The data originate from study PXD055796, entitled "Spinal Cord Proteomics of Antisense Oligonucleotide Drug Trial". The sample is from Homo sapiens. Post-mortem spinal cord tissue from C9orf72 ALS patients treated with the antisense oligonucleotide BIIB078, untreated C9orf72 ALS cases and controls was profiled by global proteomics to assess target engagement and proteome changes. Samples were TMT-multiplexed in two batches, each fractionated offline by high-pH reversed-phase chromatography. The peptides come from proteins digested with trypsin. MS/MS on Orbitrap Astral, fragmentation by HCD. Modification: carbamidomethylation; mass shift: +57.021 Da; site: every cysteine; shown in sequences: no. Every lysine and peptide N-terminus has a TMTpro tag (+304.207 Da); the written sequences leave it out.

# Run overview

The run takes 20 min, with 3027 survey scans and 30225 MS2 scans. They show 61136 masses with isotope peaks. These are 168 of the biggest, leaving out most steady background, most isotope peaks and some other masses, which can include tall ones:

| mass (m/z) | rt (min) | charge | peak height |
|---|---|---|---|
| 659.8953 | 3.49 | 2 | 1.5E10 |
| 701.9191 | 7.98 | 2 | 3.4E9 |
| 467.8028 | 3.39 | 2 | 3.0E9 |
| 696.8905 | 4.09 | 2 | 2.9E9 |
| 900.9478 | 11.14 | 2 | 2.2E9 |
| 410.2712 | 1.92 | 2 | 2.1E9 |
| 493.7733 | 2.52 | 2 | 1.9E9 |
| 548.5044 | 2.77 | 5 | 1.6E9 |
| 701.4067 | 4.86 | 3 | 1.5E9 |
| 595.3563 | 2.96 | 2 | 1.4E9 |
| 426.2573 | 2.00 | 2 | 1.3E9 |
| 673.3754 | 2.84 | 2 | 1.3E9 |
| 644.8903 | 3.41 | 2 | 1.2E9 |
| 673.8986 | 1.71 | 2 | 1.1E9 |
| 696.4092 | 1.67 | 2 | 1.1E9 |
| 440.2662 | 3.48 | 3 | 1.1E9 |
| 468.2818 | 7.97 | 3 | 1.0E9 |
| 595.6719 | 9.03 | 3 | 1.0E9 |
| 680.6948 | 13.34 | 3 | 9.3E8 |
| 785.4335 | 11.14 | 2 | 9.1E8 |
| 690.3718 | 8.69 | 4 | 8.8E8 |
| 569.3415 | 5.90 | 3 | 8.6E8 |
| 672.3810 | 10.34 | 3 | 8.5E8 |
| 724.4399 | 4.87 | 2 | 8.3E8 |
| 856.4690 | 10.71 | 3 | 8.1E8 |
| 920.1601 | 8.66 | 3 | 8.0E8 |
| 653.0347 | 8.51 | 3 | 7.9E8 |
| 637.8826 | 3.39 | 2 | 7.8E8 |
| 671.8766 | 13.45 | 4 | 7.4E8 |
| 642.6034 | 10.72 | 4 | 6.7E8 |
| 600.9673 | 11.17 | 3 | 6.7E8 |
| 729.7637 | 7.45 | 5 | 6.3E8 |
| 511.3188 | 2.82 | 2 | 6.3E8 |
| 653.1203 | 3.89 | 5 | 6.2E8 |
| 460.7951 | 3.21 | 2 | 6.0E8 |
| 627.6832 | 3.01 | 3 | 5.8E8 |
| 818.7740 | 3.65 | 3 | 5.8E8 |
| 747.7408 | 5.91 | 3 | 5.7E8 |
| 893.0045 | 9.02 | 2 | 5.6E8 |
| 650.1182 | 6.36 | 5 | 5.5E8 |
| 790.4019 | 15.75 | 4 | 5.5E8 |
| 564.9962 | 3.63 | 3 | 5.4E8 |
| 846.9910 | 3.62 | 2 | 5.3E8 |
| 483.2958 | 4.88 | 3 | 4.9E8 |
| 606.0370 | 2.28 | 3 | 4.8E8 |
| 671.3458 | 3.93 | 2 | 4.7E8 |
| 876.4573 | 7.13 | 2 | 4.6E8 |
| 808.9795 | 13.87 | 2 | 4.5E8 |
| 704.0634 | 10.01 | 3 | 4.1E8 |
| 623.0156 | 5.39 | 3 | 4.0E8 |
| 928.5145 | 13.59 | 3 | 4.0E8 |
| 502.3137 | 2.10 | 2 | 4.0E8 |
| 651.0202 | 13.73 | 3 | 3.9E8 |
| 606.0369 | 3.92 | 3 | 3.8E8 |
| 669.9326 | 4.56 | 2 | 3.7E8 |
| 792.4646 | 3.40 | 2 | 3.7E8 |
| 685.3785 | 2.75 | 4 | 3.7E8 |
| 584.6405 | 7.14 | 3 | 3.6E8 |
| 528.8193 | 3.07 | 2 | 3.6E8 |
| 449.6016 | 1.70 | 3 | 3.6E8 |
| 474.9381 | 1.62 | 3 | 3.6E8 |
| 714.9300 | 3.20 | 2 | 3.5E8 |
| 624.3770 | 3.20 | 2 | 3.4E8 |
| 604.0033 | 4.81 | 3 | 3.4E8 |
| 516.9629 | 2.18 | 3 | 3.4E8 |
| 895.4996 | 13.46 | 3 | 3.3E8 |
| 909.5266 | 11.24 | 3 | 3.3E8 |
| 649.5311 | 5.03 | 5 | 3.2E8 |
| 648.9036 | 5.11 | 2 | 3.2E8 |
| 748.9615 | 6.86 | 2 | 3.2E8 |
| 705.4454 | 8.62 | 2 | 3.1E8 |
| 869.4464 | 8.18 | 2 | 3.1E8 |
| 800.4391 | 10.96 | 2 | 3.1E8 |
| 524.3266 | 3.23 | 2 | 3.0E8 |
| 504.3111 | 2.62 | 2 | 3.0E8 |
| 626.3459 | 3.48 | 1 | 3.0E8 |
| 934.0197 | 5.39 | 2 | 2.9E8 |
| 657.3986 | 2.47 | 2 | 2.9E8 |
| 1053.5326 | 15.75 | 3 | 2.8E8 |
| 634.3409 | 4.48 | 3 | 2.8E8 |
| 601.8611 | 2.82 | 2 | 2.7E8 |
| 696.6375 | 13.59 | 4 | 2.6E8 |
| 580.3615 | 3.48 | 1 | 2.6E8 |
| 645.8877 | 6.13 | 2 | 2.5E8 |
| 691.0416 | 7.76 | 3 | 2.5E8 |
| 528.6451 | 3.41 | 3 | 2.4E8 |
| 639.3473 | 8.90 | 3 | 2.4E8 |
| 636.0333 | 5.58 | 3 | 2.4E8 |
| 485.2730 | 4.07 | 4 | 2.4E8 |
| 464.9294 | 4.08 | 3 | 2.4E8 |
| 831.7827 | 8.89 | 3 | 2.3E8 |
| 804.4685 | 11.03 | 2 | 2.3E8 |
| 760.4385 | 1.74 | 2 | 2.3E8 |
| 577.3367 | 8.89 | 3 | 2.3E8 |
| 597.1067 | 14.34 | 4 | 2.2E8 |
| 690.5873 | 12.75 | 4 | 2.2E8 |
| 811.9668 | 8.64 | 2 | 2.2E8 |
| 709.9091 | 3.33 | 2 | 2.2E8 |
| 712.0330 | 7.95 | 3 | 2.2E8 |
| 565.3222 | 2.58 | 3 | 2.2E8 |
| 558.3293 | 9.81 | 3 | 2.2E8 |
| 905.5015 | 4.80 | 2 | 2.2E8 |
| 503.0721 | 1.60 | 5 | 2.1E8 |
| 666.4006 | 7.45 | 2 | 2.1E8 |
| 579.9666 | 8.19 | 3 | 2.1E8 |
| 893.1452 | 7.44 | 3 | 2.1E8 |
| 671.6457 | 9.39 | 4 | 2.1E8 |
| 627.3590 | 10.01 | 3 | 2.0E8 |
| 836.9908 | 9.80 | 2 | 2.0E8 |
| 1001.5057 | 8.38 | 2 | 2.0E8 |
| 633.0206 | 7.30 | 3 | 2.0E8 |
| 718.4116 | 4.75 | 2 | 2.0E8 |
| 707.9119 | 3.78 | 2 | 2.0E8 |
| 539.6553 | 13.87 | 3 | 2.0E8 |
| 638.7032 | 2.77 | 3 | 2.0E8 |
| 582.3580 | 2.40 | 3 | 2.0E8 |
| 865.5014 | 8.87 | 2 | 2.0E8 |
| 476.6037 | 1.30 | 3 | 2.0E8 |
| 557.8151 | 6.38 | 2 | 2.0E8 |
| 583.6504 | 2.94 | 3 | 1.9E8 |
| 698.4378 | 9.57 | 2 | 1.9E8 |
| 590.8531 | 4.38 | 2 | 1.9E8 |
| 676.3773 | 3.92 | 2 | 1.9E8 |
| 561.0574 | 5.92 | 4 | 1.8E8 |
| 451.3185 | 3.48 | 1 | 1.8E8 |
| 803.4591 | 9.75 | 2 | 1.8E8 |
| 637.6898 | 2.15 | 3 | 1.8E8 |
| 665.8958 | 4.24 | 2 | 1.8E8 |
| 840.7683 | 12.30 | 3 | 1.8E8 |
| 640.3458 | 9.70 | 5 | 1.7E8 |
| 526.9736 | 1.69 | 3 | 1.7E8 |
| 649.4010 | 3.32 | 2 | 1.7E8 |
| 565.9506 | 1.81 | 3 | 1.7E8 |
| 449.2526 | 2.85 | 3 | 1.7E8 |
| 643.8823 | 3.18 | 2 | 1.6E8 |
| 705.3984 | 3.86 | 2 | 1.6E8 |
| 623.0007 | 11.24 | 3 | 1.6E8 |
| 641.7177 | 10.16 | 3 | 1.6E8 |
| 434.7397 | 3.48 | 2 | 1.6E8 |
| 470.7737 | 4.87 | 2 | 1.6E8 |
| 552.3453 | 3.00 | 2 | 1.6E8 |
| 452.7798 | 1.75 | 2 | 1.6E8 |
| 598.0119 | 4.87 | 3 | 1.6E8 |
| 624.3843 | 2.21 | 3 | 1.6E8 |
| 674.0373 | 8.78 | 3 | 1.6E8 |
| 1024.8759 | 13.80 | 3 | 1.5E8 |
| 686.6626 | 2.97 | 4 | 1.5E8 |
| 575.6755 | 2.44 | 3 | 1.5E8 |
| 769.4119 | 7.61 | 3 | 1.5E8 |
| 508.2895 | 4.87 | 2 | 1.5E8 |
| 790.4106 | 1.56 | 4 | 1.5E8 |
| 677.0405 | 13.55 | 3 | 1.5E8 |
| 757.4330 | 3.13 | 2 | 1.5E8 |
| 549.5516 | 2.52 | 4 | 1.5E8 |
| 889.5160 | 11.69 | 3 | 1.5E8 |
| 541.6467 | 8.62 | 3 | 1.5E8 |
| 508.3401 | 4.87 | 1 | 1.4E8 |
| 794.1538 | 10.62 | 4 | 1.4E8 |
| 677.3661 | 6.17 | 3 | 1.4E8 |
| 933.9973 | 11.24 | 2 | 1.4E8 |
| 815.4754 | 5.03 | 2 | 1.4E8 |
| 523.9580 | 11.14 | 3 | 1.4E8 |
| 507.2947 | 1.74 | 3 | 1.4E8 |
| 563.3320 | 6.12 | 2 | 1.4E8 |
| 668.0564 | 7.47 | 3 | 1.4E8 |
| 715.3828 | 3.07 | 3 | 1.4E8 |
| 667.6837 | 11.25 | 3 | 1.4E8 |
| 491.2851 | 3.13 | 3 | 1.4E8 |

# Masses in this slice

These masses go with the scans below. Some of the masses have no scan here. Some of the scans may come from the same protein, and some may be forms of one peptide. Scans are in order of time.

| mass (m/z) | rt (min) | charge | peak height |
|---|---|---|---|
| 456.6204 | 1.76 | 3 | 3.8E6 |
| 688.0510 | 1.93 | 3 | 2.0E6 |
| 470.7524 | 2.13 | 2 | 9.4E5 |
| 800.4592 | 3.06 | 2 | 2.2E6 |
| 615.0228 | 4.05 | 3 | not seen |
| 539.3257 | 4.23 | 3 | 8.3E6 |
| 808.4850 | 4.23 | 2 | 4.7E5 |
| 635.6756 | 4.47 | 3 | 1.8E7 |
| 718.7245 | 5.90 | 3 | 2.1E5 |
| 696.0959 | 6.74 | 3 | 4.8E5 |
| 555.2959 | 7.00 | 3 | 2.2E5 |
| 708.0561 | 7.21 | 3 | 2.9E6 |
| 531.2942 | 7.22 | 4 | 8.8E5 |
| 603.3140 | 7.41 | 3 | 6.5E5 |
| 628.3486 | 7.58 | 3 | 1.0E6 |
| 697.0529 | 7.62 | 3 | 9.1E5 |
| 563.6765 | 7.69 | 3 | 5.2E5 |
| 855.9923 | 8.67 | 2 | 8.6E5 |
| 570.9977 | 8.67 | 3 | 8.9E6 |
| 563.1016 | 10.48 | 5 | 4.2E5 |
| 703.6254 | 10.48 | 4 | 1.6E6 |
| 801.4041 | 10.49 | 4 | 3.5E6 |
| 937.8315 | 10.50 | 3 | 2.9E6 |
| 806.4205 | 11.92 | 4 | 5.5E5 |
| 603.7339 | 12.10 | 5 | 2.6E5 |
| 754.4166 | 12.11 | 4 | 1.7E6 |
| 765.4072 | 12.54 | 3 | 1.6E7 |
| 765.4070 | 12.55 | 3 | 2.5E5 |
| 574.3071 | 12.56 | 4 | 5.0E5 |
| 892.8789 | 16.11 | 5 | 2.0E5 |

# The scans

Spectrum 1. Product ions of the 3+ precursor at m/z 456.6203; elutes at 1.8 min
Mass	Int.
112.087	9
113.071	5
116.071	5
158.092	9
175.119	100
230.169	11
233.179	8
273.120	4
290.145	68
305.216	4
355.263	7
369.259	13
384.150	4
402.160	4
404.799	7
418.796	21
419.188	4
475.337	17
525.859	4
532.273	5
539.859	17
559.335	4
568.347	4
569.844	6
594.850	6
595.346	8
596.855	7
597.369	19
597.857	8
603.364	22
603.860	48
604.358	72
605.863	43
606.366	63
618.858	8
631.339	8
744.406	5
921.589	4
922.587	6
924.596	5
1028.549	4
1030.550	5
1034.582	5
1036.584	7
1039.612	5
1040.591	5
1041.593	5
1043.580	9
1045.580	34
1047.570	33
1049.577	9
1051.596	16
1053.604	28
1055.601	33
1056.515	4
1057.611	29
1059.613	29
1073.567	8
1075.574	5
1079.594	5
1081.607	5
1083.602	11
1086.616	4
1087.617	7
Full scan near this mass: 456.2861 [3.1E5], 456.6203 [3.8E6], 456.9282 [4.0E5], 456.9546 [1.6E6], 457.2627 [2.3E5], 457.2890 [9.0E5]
Annotation: none
Plausible peptides: unknown

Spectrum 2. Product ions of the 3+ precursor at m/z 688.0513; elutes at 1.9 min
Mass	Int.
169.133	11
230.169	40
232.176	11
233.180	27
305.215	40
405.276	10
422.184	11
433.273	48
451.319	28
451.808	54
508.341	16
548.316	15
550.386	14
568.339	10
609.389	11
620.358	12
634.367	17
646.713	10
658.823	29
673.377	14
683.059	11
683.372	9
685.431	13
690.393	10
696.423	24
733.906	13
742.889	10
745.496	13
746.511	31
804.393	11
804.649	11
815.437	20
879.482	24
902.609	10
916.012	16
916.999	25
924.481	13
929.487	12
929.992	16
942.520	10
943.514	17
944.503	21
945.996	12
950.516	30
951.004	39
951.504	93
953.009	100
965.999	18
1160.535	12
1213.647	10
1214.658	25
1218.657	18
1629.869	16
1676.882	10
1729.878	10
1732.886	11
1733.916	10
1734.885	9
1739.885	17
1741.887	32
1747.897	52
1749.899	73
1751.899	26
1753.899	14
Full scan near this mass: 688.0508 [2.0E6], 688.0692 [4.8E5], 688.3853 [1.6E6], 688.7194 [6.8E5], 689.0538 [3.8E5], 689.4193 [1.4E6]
Annotation: y1 (451.319) | y2 (550.386) | y4 (746.511) | y5 (902.609) | y5++ (451.808) | y10++ (690.393) | y11++ (733.906) | y12 (1629.869) | y12++ (815.437) | b1 (433.273) | b3 (683.372) | b8 (1160.535) | b9++ (658.823) | a1 (405.276) | a2 (568.339) | whole tag (305.215)
Plausible peptides:
1) QYSSTSSDRPVVK [0.99]
Source protein: Hepatic and glial cell adhesion molecule (HEPACAM, Q14CZ8)

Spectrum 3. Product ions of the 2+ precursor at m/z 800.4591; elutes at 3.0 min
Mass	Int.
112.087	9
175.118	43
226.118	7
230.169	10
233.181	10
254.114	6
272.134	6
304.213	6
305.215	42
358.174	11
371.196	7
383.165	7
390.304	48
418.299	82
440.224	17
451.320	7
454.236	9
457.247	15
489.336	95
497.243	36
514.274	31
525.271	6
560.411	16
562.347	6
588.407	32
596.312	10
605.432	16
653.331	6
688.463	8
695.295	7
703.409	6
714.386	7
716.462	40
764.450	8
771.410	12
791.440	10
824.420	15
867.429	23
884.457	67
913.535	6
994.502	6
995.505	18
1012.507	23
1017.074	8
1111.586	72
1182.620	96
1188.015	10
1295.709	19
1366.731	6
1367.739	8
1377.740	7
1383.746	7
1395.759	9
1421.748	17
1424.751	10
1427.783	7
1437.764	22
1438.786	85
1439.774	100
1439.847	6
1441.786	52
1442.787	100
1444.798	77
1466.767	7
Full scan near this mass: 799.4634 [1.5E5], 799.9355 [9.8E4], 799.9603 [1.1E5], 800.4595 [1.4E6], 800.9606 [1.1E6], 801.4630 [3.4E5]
Annotation: y1 (175.118) | y4 (457.247) | y5 (514.274) | y7 (714.386) | y8 (771.410) | y9 (884.457) | y10 (1012.507) | y11 (1111.586) | y12 (1182.620) | b1 (418.299) | b2 (489.336) | b3 (588.407) | b4 (716.462) | y4-NH3 (440.224) | y5-NH3 (497.243) | y6-NH3 (596.312) | y9-NH3 (867.429) | y10-H2O (994.502) | a1 (390.304) | a3 (560.411) | a4 (688.463) | internal PQ (226.118) | Imm-R-NH3 (112.087) | whole tag (305.215)
Plausible peptides:
1) IAVQP[Oxidation]GTVGPQGR [0.90]
Source protein: Collagen alpha-2(IV) chain (COL4A2, P08572)

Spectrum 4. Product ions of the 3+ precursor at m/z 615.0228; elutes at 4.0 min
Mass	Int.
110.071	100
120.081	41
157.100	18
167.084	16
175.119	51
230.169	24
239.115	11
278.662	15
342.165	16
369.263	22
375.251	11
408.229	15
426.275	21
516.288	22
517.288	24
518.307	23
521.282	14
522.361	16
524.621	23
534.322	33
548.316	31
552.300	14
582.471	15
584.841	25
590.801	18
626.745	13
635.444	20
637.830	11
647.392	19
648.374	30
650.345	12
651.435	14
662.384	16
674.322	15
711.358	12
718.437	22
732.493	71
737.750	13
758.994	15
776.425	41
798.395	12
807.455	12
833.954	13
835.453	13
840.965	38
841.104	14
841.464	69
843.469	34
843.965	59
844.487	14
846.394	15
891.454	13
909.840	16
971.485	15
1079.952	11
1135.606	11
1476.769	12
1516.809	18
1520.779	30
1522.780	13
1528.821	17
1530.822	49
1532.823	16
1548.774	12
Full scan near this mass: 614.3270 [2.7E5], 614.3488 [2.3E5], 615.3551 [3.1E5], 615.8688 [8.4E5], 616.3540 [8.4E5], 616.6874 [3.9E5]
Annotation: y1 (175.119) | y4 (548.316) | y5 (647.392) | y6 (776.425) | y7 (891.454) | y8++ (662.384) | b4++ (534.322) | b6++ (648.374)
Plausible peptides:
1) TNKDEVPYLR [0.99]
Source protein: Cytosol aminopeptidase (LAP3, P28838)

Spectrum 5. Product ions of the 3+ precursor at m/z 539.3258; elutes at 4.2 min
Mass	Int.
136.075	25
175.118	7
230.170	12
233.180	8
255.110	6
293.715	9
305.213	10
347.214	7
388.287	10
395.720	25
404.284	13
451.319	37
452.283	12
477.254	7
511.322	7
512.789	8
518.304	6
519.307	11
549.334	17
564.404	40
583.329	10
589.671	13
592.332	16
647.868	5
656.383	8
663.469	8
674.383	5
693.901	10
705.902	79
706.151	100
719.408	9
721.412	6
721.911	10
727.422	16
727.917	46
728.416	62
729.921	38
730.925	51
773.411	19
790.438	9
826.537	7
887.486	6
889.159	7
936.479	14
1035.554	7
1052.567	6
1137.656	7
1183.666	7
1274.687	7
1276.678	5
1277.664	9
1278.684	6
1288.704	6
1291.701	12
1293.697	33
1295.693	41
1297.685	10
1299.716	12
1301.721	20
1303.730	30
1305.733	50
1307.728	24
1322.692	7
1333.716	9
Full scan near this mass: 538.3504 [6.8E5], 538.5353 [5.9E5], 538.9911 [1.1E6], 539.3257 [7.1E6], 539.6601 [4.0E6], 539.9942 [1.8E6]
Annotation: y1 (451.319) | y2 (564.404) | y3 (663.469) | y4 (826.537) | y6++ (549.334) | b1 (404.284) | b2 (519.307) | b4 (790.438) | b4++ (395.720) | b5++ (477.254) | b6 (1052.567) | b7++ (583.329) | b4-NH3 (773.411) | b5-NH3 (936.479) | b6-NH3 (1035.554) | Imm-Y (136.075) | whole tag (305.213)
Plausible peptides:
1) VDRDYVLK [0.99]
Source protein: Protein HTATIP2 (HTATIP2, Q9BUP3)

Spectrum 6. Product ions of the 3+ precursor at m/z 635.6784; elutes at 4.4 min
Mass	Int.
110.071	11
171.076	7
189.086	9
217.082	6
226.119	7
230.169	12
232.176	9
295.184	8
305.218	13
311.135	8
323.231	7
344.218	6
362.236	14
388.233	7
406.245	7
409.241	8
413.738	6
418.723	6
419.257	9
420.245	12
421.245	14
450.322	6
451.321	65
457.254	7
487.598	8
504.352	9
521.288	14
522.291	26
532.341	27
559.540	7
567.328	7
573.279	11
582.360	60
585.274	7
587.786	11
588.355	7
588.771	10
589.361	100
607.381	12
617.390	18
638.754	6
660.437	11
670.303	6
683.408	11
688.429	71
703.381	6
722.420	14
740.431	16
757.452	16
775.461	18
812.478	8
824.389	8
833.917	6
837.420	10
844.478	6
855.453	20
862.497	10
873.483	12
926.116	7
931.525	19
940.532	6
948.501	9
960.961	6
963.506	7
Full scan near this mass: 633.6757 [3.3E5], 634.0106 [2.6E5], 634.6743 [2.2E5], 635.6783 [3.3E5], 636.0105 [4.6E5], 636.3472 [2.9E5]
Annotation: y1 (451.321) | y2 (582.360) | y3 (683.408) | y4 (740.431) | y5 (855.453) | b1 (362.236) | b2 (419.257) | b3 (532.341) | b4 (589.361) | b5 (688.429) | b6 (775.461) | b7 (862.497) | y4-H2O (722.420) | b6-H2O (757.452) | b7-H2O (844.478) | b8-H2O (931.525) | a3 (504.352) | a5 (660.437) | internal ST-H2O (171.076) | internal ST (189.086) | internal TD (217.082)
Plausible peptides:
1) GGLGVSSSTDGTMK [0.99]
Source protein: Proteasomal ATPase-associated factor 1 (PAAF1, Q9BRP4)

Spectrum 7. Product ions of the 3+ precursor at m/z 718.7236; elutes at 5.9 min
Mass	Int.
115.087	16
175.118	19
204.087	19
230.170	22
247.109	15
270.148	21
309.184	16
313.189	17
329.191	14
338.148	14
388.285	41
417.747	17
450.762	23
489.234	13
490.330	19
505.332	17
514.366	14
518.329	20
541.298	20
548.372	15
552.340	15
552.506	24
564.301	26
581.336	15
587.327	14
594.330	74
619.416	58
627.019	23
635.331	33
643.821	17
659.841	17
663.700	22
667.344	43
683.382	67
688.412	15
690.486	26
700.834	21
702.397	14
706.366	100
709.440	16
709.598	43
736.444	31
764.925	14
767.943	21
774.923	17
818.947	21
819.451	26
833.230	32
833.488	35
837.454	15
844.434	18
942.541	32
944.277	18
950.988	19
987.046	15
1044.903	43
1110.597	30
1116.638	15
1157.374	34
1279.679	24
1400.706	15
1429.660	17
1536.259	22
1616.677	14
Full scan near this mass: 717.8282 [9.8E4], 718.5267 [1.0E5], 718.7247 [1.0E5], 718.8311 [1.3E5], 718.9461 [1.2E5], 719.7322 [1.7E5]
Annotation: none
Plausible peptides: unassigned

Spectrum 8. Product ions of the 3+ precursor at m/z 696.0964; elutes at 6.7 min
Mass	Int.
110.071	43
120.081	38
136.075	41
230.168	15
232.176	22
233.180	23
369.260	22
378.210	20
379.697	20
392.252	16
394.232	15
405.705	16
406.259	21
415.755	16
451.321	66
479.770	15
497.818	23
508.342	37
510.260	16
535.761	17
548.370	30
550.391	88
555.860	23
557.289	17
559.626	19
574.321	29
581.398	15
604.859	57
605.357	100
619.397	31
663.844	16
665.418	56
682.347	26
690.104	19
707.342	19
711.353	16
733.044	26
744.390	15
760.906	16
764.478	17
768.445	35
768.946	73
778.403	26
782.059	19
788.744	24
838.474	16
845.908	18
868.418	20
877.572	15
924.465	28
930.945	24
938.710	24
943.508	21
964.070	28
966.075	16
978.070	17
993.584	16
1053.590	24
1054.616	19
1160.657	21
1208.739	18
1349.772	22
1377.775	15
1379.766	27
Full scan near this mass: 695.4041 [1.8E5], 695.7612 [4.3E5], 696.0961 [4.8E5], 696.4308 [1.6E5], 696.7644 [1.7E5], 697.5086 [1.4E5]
Annotation: y1 (451.321) | y2 (550.391) | y3 (665.418) | y4 (764.478) | y5 (877.572) | b1++ (369.260) | b4++ (497.818) | b6++ (604.859) | b9++ (768.445) | b6++ 13C (605.357) | b9++ 13C (768.946)
Plausible peptides:
1) KGAEVDLVDVK picked at isotope +1 [0.99]
Source protein: Ankyrin repeat and SOCS box protein 1 (ASB1, Q9Y576)

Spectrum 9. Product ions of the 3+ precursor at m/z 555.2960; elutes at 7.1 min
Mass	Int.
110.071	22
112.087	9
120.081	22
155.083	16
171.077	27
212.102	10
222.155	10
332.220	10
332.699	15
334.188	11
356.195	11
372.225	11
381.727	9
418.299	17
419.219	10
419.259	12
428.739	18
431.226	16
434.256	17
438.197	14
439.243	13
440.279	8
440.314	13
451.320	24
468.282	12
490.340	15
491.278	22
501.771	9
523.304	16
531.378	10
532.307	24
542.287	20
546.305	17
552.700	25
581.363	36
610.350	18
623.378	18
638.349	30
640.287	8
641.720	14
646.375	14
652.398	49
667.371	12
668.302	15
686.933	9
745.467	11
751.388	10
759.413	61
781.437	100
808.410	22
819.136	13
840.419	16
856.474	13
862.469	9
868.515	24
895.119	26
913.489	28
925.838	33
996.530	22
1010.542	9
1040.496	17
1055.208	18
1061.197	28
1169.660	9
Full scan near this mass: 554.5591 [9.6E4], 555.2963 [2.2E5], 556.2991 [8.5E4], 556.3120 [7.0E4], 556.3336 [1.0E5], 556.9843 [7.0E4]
Annotation: y6 (646.375) | y7 (759.413) | y8 (856.474) | y8++ (428.739) | y9 (913.489) | b1 (434.256) | b2 (491.278) | b3 (638.349) | b4 (751.388) | b5 (808.410) | a3 (610.350) | internal P[Oxidation]GFI (431.226) | internal P[Oxidation]GPP[Oxidation]G (438.197) | Imm-R-NH3 (112.087) | Imm-F (120.081)
Plausible peptides:
1) EGFP[Oxidation]GPP[Oxidation]GFIGPR [0.75]
Source protein: Collagen alpha-2(IV) chain (COL4A2, P08572), if the peptide is right

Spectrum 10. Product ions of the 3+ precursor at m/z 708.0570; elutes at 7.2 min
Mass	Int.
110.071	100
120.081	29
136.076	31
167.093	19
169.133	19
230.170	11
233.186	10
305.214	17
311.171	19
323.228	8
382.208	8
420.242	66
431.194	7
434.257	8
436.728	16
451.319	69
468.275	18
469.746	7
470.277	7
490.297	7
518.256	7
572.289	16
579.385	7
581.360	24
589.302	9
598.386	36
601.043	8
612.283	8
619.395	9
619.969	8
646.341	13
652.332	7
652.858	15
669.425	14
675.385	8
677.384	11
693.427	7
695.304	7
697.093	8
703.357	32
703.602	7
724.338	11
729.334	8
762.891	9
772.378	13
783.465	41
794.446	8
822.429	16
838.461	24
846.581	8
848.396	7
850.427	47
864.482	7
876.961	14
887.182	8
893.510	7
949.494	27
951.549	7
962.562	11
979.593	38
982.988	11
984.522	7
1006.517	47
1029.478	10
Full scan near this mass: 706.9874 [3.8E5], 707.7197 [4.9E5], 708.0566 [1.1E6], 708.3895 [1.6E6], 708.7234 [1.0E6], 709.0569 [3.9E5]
Annotation: y1 (451.319) | y2 (598.386) | y3 (669.425) | y4 (783.465) | y6 (979.593) | y6++ (490.297) | b1 (420.242) | b3 (646.341) | b4 (703.357) | b5 (850.427) | b6 (949.494) | b7 (1006.517) | b8++ (572.289) | b12++ (762.891) | y2-NH3 (581.360) | y6-NH3 (962.562) | a5 (822.429) | internal PVN (311.171) | internal PVNA (382.208) | internal PEGF (431.194) | Imm-H (110.071) | Imm-F (120.081) | whole tag (305.214)
Plausible peptides:
1) DPEGFVGHPVNAFK [0.99]
Source protein: Prolyl 4-hydroxylase subunit alpha-1 (P4HA1, P13674)

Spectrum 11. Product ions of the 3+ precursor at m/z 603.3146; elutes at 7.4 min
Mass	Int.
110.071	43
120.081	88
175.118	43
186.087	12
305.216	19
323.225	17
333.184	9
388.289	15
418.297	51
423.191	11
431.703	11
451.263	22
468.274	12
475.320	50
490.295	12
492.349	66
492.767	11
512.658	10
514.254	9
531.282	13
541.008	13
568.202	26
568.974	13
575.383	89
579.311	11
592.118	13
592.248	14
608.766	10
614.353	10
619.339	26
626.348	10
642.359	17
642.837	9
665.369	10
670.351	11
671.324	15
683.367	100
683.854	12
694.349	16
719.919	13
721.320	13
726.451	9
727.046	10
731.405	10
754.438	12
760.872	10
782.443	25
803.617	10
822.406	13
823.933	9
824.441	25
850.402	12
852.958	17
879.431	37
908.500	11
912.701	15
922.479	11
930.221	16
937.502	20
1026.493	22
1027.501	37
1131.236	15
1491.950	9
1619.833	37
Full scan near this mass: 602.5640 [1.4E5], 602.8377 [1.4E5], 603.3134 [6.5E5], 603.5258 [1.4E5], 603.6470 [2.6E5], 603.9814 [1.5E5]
Annotation: y1 (175.118) | y3 (451.263) | y5 (694.349) | y6 (822.406) | y7 (879.431) | y8 (1026.493) | b1 (468.274) | b3 (626.348) | b4 (683.367) | b5 (782.443) | y7-NH3++ (431.703) | a5 (754.438) | Imm-F (120.081) | whole tag (305.216)
Plausible peptides:
1) YGTGVFGQNEYLR [0.99]
Source protein: Protein C1orf43 (C1orf43, Q9BWL3)

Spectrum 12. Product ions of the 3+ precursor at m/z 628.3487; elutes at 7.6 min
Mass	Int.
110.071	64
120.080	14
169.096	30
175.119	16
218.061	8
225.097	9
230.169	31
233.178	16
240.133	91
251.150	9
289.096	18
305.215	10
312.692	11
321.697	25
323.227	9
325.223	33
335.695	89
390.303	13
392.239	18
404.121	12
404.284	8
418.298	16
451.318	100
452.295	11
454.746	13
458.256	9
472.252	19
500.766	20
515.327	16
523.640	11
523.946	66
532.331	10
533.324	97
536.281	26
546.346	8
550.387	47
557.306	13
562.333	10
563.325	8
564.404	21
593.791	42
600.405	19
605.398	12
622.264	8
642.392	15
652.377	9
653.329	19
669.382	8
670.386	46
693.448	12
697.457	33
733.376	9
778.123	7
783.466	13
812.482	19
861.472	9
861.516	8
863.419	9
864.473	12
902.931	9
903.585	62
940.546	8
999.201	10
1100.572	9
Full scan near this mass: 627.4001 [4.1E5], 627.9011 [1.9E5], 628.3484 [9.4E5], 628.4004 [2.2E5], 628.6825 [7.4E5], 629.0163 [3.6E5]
Annotation: y1 (451.318) | y2 (550.387) | y3 (697.457) | y4 (812.482) | y6 (940.546) | y7 (1100.572) | y10++ (733.376) | b1 (418.298) | b2 (533.324) | b3 (670.386) | b3++ (335.695) | b4 (783.466) | b4++ (392.239) | b5++ (472.252) | b6++ (500.766) | b7++ (536.281) | b8++ (593.791) | b3-H2O (652.377) | a1 (390.303) | a3 (642.392) | internal HL (251.150) | internal CGA (289.096) | internal CGAD (404.121) | Imm-H (110.071) | Imm-F (120.080) | whole tag (305.215)
Plausible peptides:
1) LN[Deamidated]HLCGADFVK [0.99]
Source protein: Phosphoacetylglucosamine mutase (PGM3, O95394)

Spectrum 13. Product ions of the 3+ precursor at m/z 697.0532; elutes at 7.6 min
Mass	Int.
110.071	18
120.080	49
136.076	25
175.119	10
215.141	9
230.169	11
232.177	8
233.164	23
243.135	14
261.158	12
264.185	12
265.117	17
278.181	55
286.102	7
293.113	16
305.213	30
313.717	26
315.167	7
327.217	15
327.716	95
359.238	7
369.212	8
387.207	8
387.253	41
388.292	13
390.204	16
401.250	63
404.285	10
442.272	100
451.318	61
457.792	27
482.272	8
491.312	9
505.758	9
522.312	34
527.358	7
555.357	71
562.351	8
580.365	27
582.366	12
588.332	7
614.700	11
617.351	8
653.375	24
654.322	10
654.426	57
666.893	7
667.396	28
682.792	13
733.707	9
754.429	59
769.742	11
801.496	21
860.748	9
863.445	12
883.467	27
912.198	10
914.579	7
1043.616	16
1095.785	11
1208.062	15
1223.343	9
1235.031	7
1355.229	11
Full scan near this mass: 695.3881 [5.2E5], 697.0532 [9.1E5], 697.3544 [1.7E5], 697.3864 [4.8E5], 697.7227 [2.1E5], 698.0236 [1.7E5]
Annotation: y1 (451.318) | y2 (580.365) | y3 (667.396) | y4 (754.429) | y5 (883.467) | b1 (442.272) | b2 (555.357) | b2++ (278.181) | b3 (654.426) | b3++ (327.716) | b4 (801.496) | b4++ (401.250) | b5 (914.579) | b5++ (457.792) | b6 (1043.616) | b6++ (522.312) | y2-H2O (562.351) | a2 (527.358) | internal FL-CO (233.164) | internal LE (243.135) | internal FL (261.158) | internal EY-CO (265.117) | internal EY (293.113) | internal FLE (390.204) | Imm-H (110.071) | Imm-F (120.080) | Imm-Y (136.076) | whole tag (305.213)
Plausible peptides:
1) HIVFLEYESSEK [0.99]
Source protein: Phosphatidylinositol-3,5-bisphosphate 3-phosphatase MTMR14 (MTMR14, Q8NCE2)

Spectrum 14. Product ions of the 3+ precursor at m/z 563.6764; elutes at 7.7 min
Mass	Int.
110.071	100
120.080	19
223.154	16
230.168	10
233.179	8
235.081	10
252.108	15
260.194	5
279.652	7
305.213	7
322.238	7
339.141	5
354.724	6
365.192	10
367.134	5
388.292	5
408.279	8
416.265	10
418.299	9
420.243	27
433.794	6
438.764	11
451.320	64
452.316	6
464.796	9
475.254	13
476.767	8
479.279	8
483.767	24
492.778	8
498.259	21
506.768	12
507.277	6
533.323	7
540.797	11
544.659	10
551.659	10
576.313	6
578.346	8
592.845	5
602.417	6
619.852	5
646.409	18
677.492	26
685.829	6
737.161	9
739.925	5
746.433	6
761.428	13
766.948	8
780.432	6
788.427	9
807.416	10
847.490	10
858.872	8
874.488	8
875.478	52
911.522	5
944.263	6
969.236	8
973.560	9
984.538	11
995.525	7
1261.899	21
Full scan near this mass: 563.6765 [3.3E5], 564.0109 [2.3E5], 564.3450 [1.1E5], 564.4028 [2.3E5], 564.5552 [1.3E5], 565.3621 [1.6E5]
Annotation: y1 (451.320) | y3 (677.492) | y5++ (464.796) | b1 (420.243) | b2 (533.323) | b3 (646.409) | b4 (761.428) | b5 (875.478) | b6++ (506.768) | b8++ (619.852) | b6-NH3 (995.525) | b6-NH3++ (498.259) | internal NH (252.108) | internal NHI (365.192) | internal N[Deamidated]NH (367.134) | Imm-H (110.071) | whole tag (305.213)
Plausible peptides:
1) DLLN[Deamidated]NHILK [0.98]
Source protein: Transforming growth factor-beta-induced protein ig-h3 (TGFBI, Q15582)

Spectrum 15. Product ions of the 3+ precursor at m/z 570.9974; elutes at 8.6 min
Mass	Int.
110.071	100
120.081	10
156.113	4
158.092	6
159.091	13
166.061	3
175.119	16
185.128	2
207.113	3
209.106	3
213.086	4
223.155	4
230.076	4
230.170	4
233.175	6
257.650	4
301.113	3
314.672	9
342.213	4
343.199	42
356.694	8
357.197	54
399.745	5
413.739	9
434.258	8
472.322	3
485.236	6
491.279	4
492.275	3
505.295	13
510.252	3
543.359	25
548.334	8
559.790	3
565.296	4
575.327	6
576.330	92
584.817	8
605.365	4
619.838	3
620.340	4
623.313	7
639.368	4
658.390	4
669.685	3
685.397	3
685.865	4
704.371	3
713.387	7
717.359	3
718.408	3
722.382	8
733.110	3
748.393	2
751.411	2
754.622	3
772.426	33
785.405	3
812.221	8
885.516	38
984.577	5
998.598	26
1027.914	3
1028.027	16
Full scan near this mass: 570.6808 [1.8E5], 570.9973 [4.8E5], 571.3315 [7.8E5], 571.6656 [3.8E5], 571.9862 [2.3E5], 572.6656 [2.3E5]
Annotation: y1 (175.119) | y4 (472.322) | y5 (543.359) | y6 (658.390) | y7 (772.426) | y8 (885.516) | y9 (998.598) | y12++ (639.368) | b1 (434.258) | b2 (505.295) | b3 (576.330) | b4 (713.387) | b4++ (357.197) | b5++ (413.739) | b8++ (584.817) | b9++ (620.340) | y1-NH3 (158.092) | y3-NH3 (342.213) | a3 (548.334) | a4 (685.397) | internal AL (185.128) | internal ND (230.076) | internal NDA (301.113) | Imm-H (110.071)
Plausible peptides:
1) EAAHLLNDALAIR [0.99]
Source protein: Kinesin light chain 2 (KLC2, Q9H0B6)

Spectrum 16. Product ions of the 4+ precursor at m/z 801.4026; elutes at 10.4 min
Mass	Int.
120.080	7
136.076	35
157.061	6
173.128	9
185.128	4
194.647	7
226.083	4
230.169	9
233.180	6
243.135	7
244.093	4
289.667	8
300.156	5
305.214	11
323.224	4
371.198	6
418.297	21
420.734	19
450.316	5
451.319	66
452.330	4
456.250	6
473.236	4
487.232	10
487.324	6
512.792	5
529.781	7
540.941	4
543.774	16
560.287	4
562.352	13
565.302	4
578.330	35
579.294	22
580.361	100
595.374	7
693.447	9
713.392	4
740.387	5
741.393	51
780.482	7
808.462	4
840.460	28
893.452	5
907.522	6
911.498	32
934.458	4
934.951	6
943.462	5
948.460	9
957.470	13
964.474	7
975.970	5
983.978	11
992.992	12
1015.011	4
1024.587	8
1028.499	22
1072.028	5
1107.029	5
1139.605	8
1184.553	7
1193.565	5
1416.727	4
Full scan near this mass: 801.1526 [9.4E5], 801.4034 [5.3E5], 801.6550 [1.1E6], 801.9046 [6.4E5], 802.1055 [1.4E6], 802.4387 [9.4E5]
Annotation: y1 (451.319) | y2 (580.361) | y3 (693.447) | y4 (780.482) | b1 (418.297) | b2 (578.330) | b3 (741.393) | b4 (840.460) | b5 (911.498) | b6 (1024.587) | b7 (1139.605) | y2-H2O (562.352) | a3 (713.392) | internal AL (185.128) | internal LE (243.135) | internal ALD (300.156) | Imm-F (120.080) | Imm-Y (136.076) | whole tag (305.214)
Plausible peptides:
1) LCYVALDFEQEM[Oxidation]ATVASSSSLEK [0.90]
Source protein: POTE ankyrin domain family member F (POTEF, A5A3E0)

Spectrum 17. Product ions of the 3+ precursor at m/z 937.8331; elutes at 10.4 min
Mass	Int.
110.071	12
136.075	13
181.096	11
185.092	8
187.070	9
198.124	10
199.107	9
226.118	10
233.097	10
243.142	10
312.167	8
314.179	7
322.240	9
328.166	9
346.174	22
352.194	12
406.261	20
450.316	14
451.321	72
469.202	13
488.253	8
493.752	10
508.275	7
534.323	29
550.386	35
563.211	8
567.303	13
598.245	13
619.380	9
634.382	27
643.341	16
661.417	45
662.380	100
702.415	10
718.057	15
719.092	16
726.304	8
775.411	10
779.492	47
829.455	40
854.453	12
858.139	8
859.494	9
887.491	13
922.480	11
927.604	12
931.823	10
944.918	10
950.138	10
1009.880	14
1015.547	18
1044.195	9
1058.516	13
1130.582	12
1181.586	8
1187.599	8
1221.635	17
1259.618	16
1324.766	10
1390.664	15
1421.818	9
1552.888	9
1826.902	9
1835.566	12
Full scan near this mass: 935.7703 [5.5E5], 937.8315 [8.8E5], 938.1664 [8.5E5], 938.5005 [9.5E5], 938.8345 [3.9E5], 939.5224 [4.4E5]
Annotation: y1 (451.321) | y2 (550.386) | y4 (779.492) | y8++ (619.380) | y9 (1324.766) | y10 (1421.818) | y11 (1552.888) | b1 (406.261) | b2 (534.323) | b3 (662.380) | b5 (887.491) | b6 (1015.547) | b7 (1130.582) | b8 (1259.618) | b9 (1390.664) | y3-NH3 (661.417) | y10-H2O++ (702.415) | a3 (634.382) | a5 (859.494) | parent-H2O+++ (931.823) | internal PT-H2O (181.096) | internal PS (185.092) | internal QP-CO (198.124) | internal PT (199.107) | internal QP (226.118) | internal PTF-H2O (328.166) | internal PTF (346.174) | internal PQQD (469.202) | internal PQQDE (598.245) | internal PSPTFL (643.341)
Plausible peptides:
1) TQQPQQDEMPSPTFLTQVK [0.99]
Source protein: Apolipoprotein C-II (APOC2, P02655)

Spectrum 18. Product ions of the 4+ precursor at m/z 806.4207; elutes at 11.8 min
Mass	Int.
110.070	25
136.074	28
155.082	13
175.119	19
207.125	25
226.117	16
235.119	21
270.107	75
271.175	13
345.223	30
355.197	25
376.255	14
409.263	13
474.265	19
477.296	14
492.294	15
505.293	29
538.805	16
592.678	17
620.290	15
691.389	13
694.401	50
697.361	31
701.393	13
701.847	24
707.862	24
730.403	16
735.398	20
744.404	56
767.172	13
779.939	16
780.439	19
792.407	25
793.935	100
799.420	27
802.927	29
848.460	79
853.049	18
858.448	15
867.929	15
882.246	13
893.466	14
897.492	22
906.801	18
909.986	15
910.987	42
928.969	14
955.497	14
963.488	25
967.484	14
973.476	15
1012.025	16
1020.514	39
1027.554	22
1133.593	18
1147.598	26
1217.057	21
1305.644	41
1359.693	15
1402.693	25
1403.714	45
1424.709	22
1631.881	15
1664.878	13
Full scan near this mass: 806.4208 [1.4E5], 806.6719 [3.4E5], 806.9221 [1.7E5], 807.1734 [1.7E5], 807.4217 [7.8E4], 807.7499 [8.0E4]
Annotation: y1 (175.119) | y3 (345.223) | y4 (474.265) | y6 (701.393) | y7 (848.460) | y8 (963.488) | y9 (1020.514) | y10 (1133.593) | y12 (1305.644) | y13 (1402.693) | y13++ (701.847) | y24++ (1359.693) | y24+++ (906.801) | b1 (376.255) | b2 (505.293) | b4 (730.403) | b5 (893.466) | b10++ (744.404) | b11++ (793.935) | b13++ (910.987) | b16+++ (697.361) | b19+++ (792.407) | y2-NH3 (271.175) | b10-H2O++ (735.398) | a2 (477.296) | internal PG (155.082) | internal PH-CO (207.125) | internal PQ (226.117) | internal PH (235.119) | internal PGD (270.107) | internal PIRPMV (694.401) | Imm-H (110.070) | Imm-Y (136.074)
Plausible peptides:
1) AEPQYPIRPMVPHPGDIGDFINEGLR [0.99]
Source protein: Cadherin-4 (CDH4, P55283)

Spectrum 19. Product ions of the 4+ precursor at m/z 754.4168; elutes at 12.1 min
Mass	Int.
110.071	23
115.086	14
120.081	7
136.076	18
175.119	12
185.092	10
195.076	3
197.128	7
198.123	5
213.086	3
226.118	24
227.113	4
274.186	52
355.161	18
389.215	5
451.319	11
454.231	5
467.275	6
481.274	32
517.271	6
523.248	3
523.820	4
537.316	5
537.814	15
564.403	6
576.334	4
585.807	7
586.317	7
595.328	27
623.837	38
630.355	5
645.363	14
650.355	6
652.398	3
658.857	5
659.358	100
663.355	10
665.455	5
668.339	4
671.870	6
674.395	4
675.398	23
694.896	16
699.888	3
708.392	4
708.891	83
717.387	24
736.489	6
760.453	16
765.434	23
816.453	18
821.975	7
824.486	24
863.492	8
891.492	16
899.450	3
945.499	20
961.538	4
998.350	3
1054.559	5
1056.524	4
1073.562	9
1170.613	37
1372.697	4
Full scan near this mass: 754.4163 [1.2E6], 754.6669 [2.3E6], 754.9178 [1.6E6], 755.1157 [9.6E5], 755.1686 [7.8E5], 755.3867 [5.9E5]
Annotation: y1 (175.119) | y2 (274.186) | y3 (389.215) | y4 (517.271) | y5 (630.355) | y6 (717.387) | y7 (816.453) | y8 (945.499) | y9 (1073.562) | y10 (1170.613) | y10++ (585.807) | y12 (1372.697) | b3 (652.398) | b5 (824.486) | b6 (961.538) | b6++ (481.274) | b7++ (537.814) | b8++ (595.328) | b9++ (623.837) | b10++ (659.358) | b11++ (708.891) | b12++ (765.434) | b13++ (821.975) | y9-NH3 (1056.524) | b8-H2O++ (586.317) | b10-H2O++ (650.355) | b11-H2O++ (699.888) | b14-H2O++ (863.492) | internal PQ-CO (198.123) | internal PQ (226.118) | internal PQE (355.161) | internal PQEV (454.231) | Imm-H (110.071) | Imm-Y (136.076)
Plausible peptides:
1) YLATAHIDGAVIITTPQEVSLQDVR [0.99]
Source protein: Cytosolic Fe-S cluster assembly factor NUBP1 (NUBP1, P53384)

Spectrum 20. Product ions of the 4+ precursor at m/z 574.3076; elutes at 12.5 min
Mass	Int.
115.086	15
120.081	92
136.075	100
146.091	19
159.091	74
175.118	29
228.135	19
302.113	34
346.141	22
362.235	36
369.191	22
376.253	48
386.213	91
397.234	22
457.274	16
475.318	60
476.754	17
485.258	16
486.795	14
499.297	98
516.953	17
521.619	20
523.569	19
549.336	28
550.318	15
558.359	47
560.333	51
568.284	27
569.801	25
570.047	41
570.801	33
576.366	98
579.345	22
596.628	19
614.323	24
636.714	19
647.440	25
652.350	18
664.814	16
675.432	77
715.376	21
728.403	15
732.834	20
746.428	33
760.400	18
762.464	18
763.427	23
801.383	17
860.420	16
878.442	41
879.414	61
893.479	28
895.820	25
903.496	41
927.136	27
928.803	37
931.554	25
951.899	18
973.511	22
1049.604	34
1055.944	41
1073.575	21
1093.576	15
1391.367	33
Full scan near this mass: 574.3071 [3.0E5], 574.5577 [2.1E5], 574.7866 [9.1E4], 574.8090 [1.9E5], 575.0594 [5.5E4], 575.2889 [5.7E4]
Annotation: y1 (175.118) | y3 (386.213) | y4 (499.297) | y5 (614.323) | y6 (715.376) | y7 (878.442) | b1 (362.235) | b2 (475.318) | b3 (576.366) | b4 (675.432) | b6 (931.554) | y3-NH3 (369.191) | y7-H2O (860.420) | y8-H2O (973.511) | y13-H2O++ (801.383) | b3-H2O (558.359) | a4 (647.440) | parent-H2O++++ (569.801) | parent-NH3++++ (570.047) | internal VQ (228.135) | internal WD (302.113) | Imm-Y (136.075) | Imm-W (159.091)
Plausible peptides:
1) GLTVQQWDALYTDLPNR [0.99]
Source protein: Phosphoacetylglucosamine mutase (PGM3, O95394)

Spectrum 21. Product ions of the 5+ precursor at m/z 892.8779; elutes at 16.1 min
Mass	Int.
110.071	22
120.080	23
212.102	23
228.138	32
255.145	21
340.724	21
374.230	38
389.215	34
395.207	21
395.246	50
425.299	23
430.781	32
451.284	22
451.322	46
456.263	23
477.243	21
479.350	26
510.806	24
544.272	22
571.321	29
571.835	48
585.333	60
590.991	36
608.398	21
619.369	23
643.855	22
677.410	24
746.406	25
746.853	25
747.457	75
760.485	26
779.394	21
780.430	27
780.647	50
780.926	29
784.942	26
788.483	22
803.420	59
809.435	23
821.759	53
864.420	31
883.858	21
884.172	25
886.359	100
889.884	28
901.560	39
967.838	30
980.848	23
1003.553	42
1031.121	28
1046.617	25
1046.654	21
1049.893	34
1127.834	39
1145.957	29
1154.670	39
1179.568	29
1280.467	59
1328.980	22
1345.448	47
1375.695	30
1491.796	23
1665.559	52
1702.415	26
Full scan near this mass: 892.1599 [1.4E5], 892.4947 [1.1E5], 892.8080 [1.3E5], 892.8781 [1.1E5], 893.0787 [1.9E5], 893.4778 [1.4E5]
Annotation: none
Plausible peptides: unknown

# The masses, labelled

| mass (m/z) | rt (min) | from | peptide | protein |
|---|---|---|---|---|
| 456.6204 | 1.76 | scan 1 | no label | - |
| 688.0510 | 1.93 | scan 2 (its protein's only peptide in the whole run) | QYSSTSSDRPVVK | HEPACAM (rests on one peptide) |
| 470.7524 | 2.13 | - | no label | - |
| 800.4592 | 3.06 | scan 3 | IAVQP[Oxidation]GTVGPQGR | COL4A2 |
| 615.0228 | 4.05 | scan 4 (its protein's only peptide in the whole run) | TNKDEVPYLR | LAP3 (rests on one peptide) |
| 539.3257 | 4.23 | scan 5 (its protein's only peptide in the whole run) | VDRDYVLK | HTATIP2 (rests on one peptide) |
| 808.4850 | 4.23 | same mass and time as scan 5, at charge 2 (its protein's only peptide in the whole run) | VDRDYVLK | HTATIP2 (rests on one peptide) |
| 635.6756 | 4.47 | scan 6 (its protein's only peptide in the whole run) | GGLGVSSSTDGTMK | PAAF1 (rests on one peptide) |
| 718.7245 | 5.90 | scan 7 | no label | - |
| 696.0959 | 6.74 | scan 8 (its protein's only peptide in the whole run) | KGAEVDLVDVK picked at isotope +1 | ASB1 (rests on one peptide) |
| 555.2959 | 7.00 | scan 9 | EGFP[Oxidation]GPP[Oxidation]GFIGPR (uncertain) | COL4A2, if the peptide is right |
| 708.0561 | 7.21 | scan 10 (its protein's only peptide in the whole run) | DPEGFVGHPVNAFK | P4HA1 (rests on one peptide) |
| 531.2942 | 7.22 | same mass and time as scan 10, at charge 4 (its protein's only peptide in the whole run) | DPEGFVGHPVNAFK | P4HA1 (rests on one peptide) |
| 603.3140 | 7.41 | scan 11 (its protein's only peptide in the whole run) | YGTGVFGQNEYLR | C1orf43 (rests on one peptide) |
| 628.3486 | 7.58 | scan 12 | LN[Deamidated]HLCGADFVK | PGM3 |
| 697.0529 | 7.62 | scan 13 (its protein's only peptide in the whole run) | HIVFLEYESSEK | MTMR14 (rests on one peptide) |
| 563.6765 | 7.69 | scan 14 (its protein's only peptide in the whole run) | DLLN[Deamidated]NHILK | TGFBI (rests on one peptide) |
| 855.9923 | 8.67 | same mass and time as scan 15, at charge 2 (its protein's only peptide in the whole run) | EAAHLLNDALAIR | KLC2 (rests on one peptide) |
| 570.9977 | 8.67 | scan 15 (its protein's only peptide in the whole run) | EAAHLLNDALAIR | KLC2 (rests on one peptide) |
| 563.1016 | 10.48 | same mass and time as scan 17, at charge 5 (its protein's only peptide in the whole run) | TQQPQQDEMPSPTFLTQVK | APOC2 (rests on one peptide) |
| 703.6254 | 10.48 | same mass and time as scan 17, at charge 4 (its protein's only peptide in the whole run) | TQQPQQDEMPSPTFLTQVK | APOC2 (rests on one peptide) |
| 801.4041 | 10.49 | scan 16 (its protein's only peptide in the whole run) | LCYVALDFEQEM[Oxidation]ATVASSSSLEK | POTEF (rests on one peptide) |
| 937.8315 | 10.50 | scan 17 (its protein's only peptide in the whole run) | TQQPQQDEMPSPTFLTQVK | APOC2 (rests on one peptide) |
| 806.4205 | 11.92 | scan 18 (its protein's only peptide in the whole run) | AEPQYPIRPMVPHPGDIGDFINEGLR | CDH4 (rests on one peptide) |
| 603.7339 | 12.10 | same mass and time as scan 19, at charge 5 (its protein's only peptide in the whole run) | YLATAHIDGAVIITTPQEVSLQDVR | NUBP1 (rests on one peptide) |
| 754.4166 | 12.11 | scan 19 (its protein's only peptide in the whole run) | YLATAHIDGAVIITTPQEVSLQDVR | NUBP1 (rests on one peptide) |
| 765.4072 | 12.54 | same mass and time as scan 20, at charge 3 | GLTVQQWDALYTDLPNR | PGM3 |
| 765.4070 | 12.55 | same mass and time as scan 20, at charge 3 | GLTVQQWDALYTDLPNR | PGM3 |
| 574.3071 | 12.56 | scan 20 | GLTVQQWDALYTDLPNR | PGM3 |
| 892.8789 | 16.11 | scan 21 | no label | - |

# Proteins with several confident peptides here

- Scans 12 and 20: 2 peptides of Phosphoacetylglucosamine mutase (PGM3, O95394). These scans cover residues 245-255 and 434-450 of its 542 residues.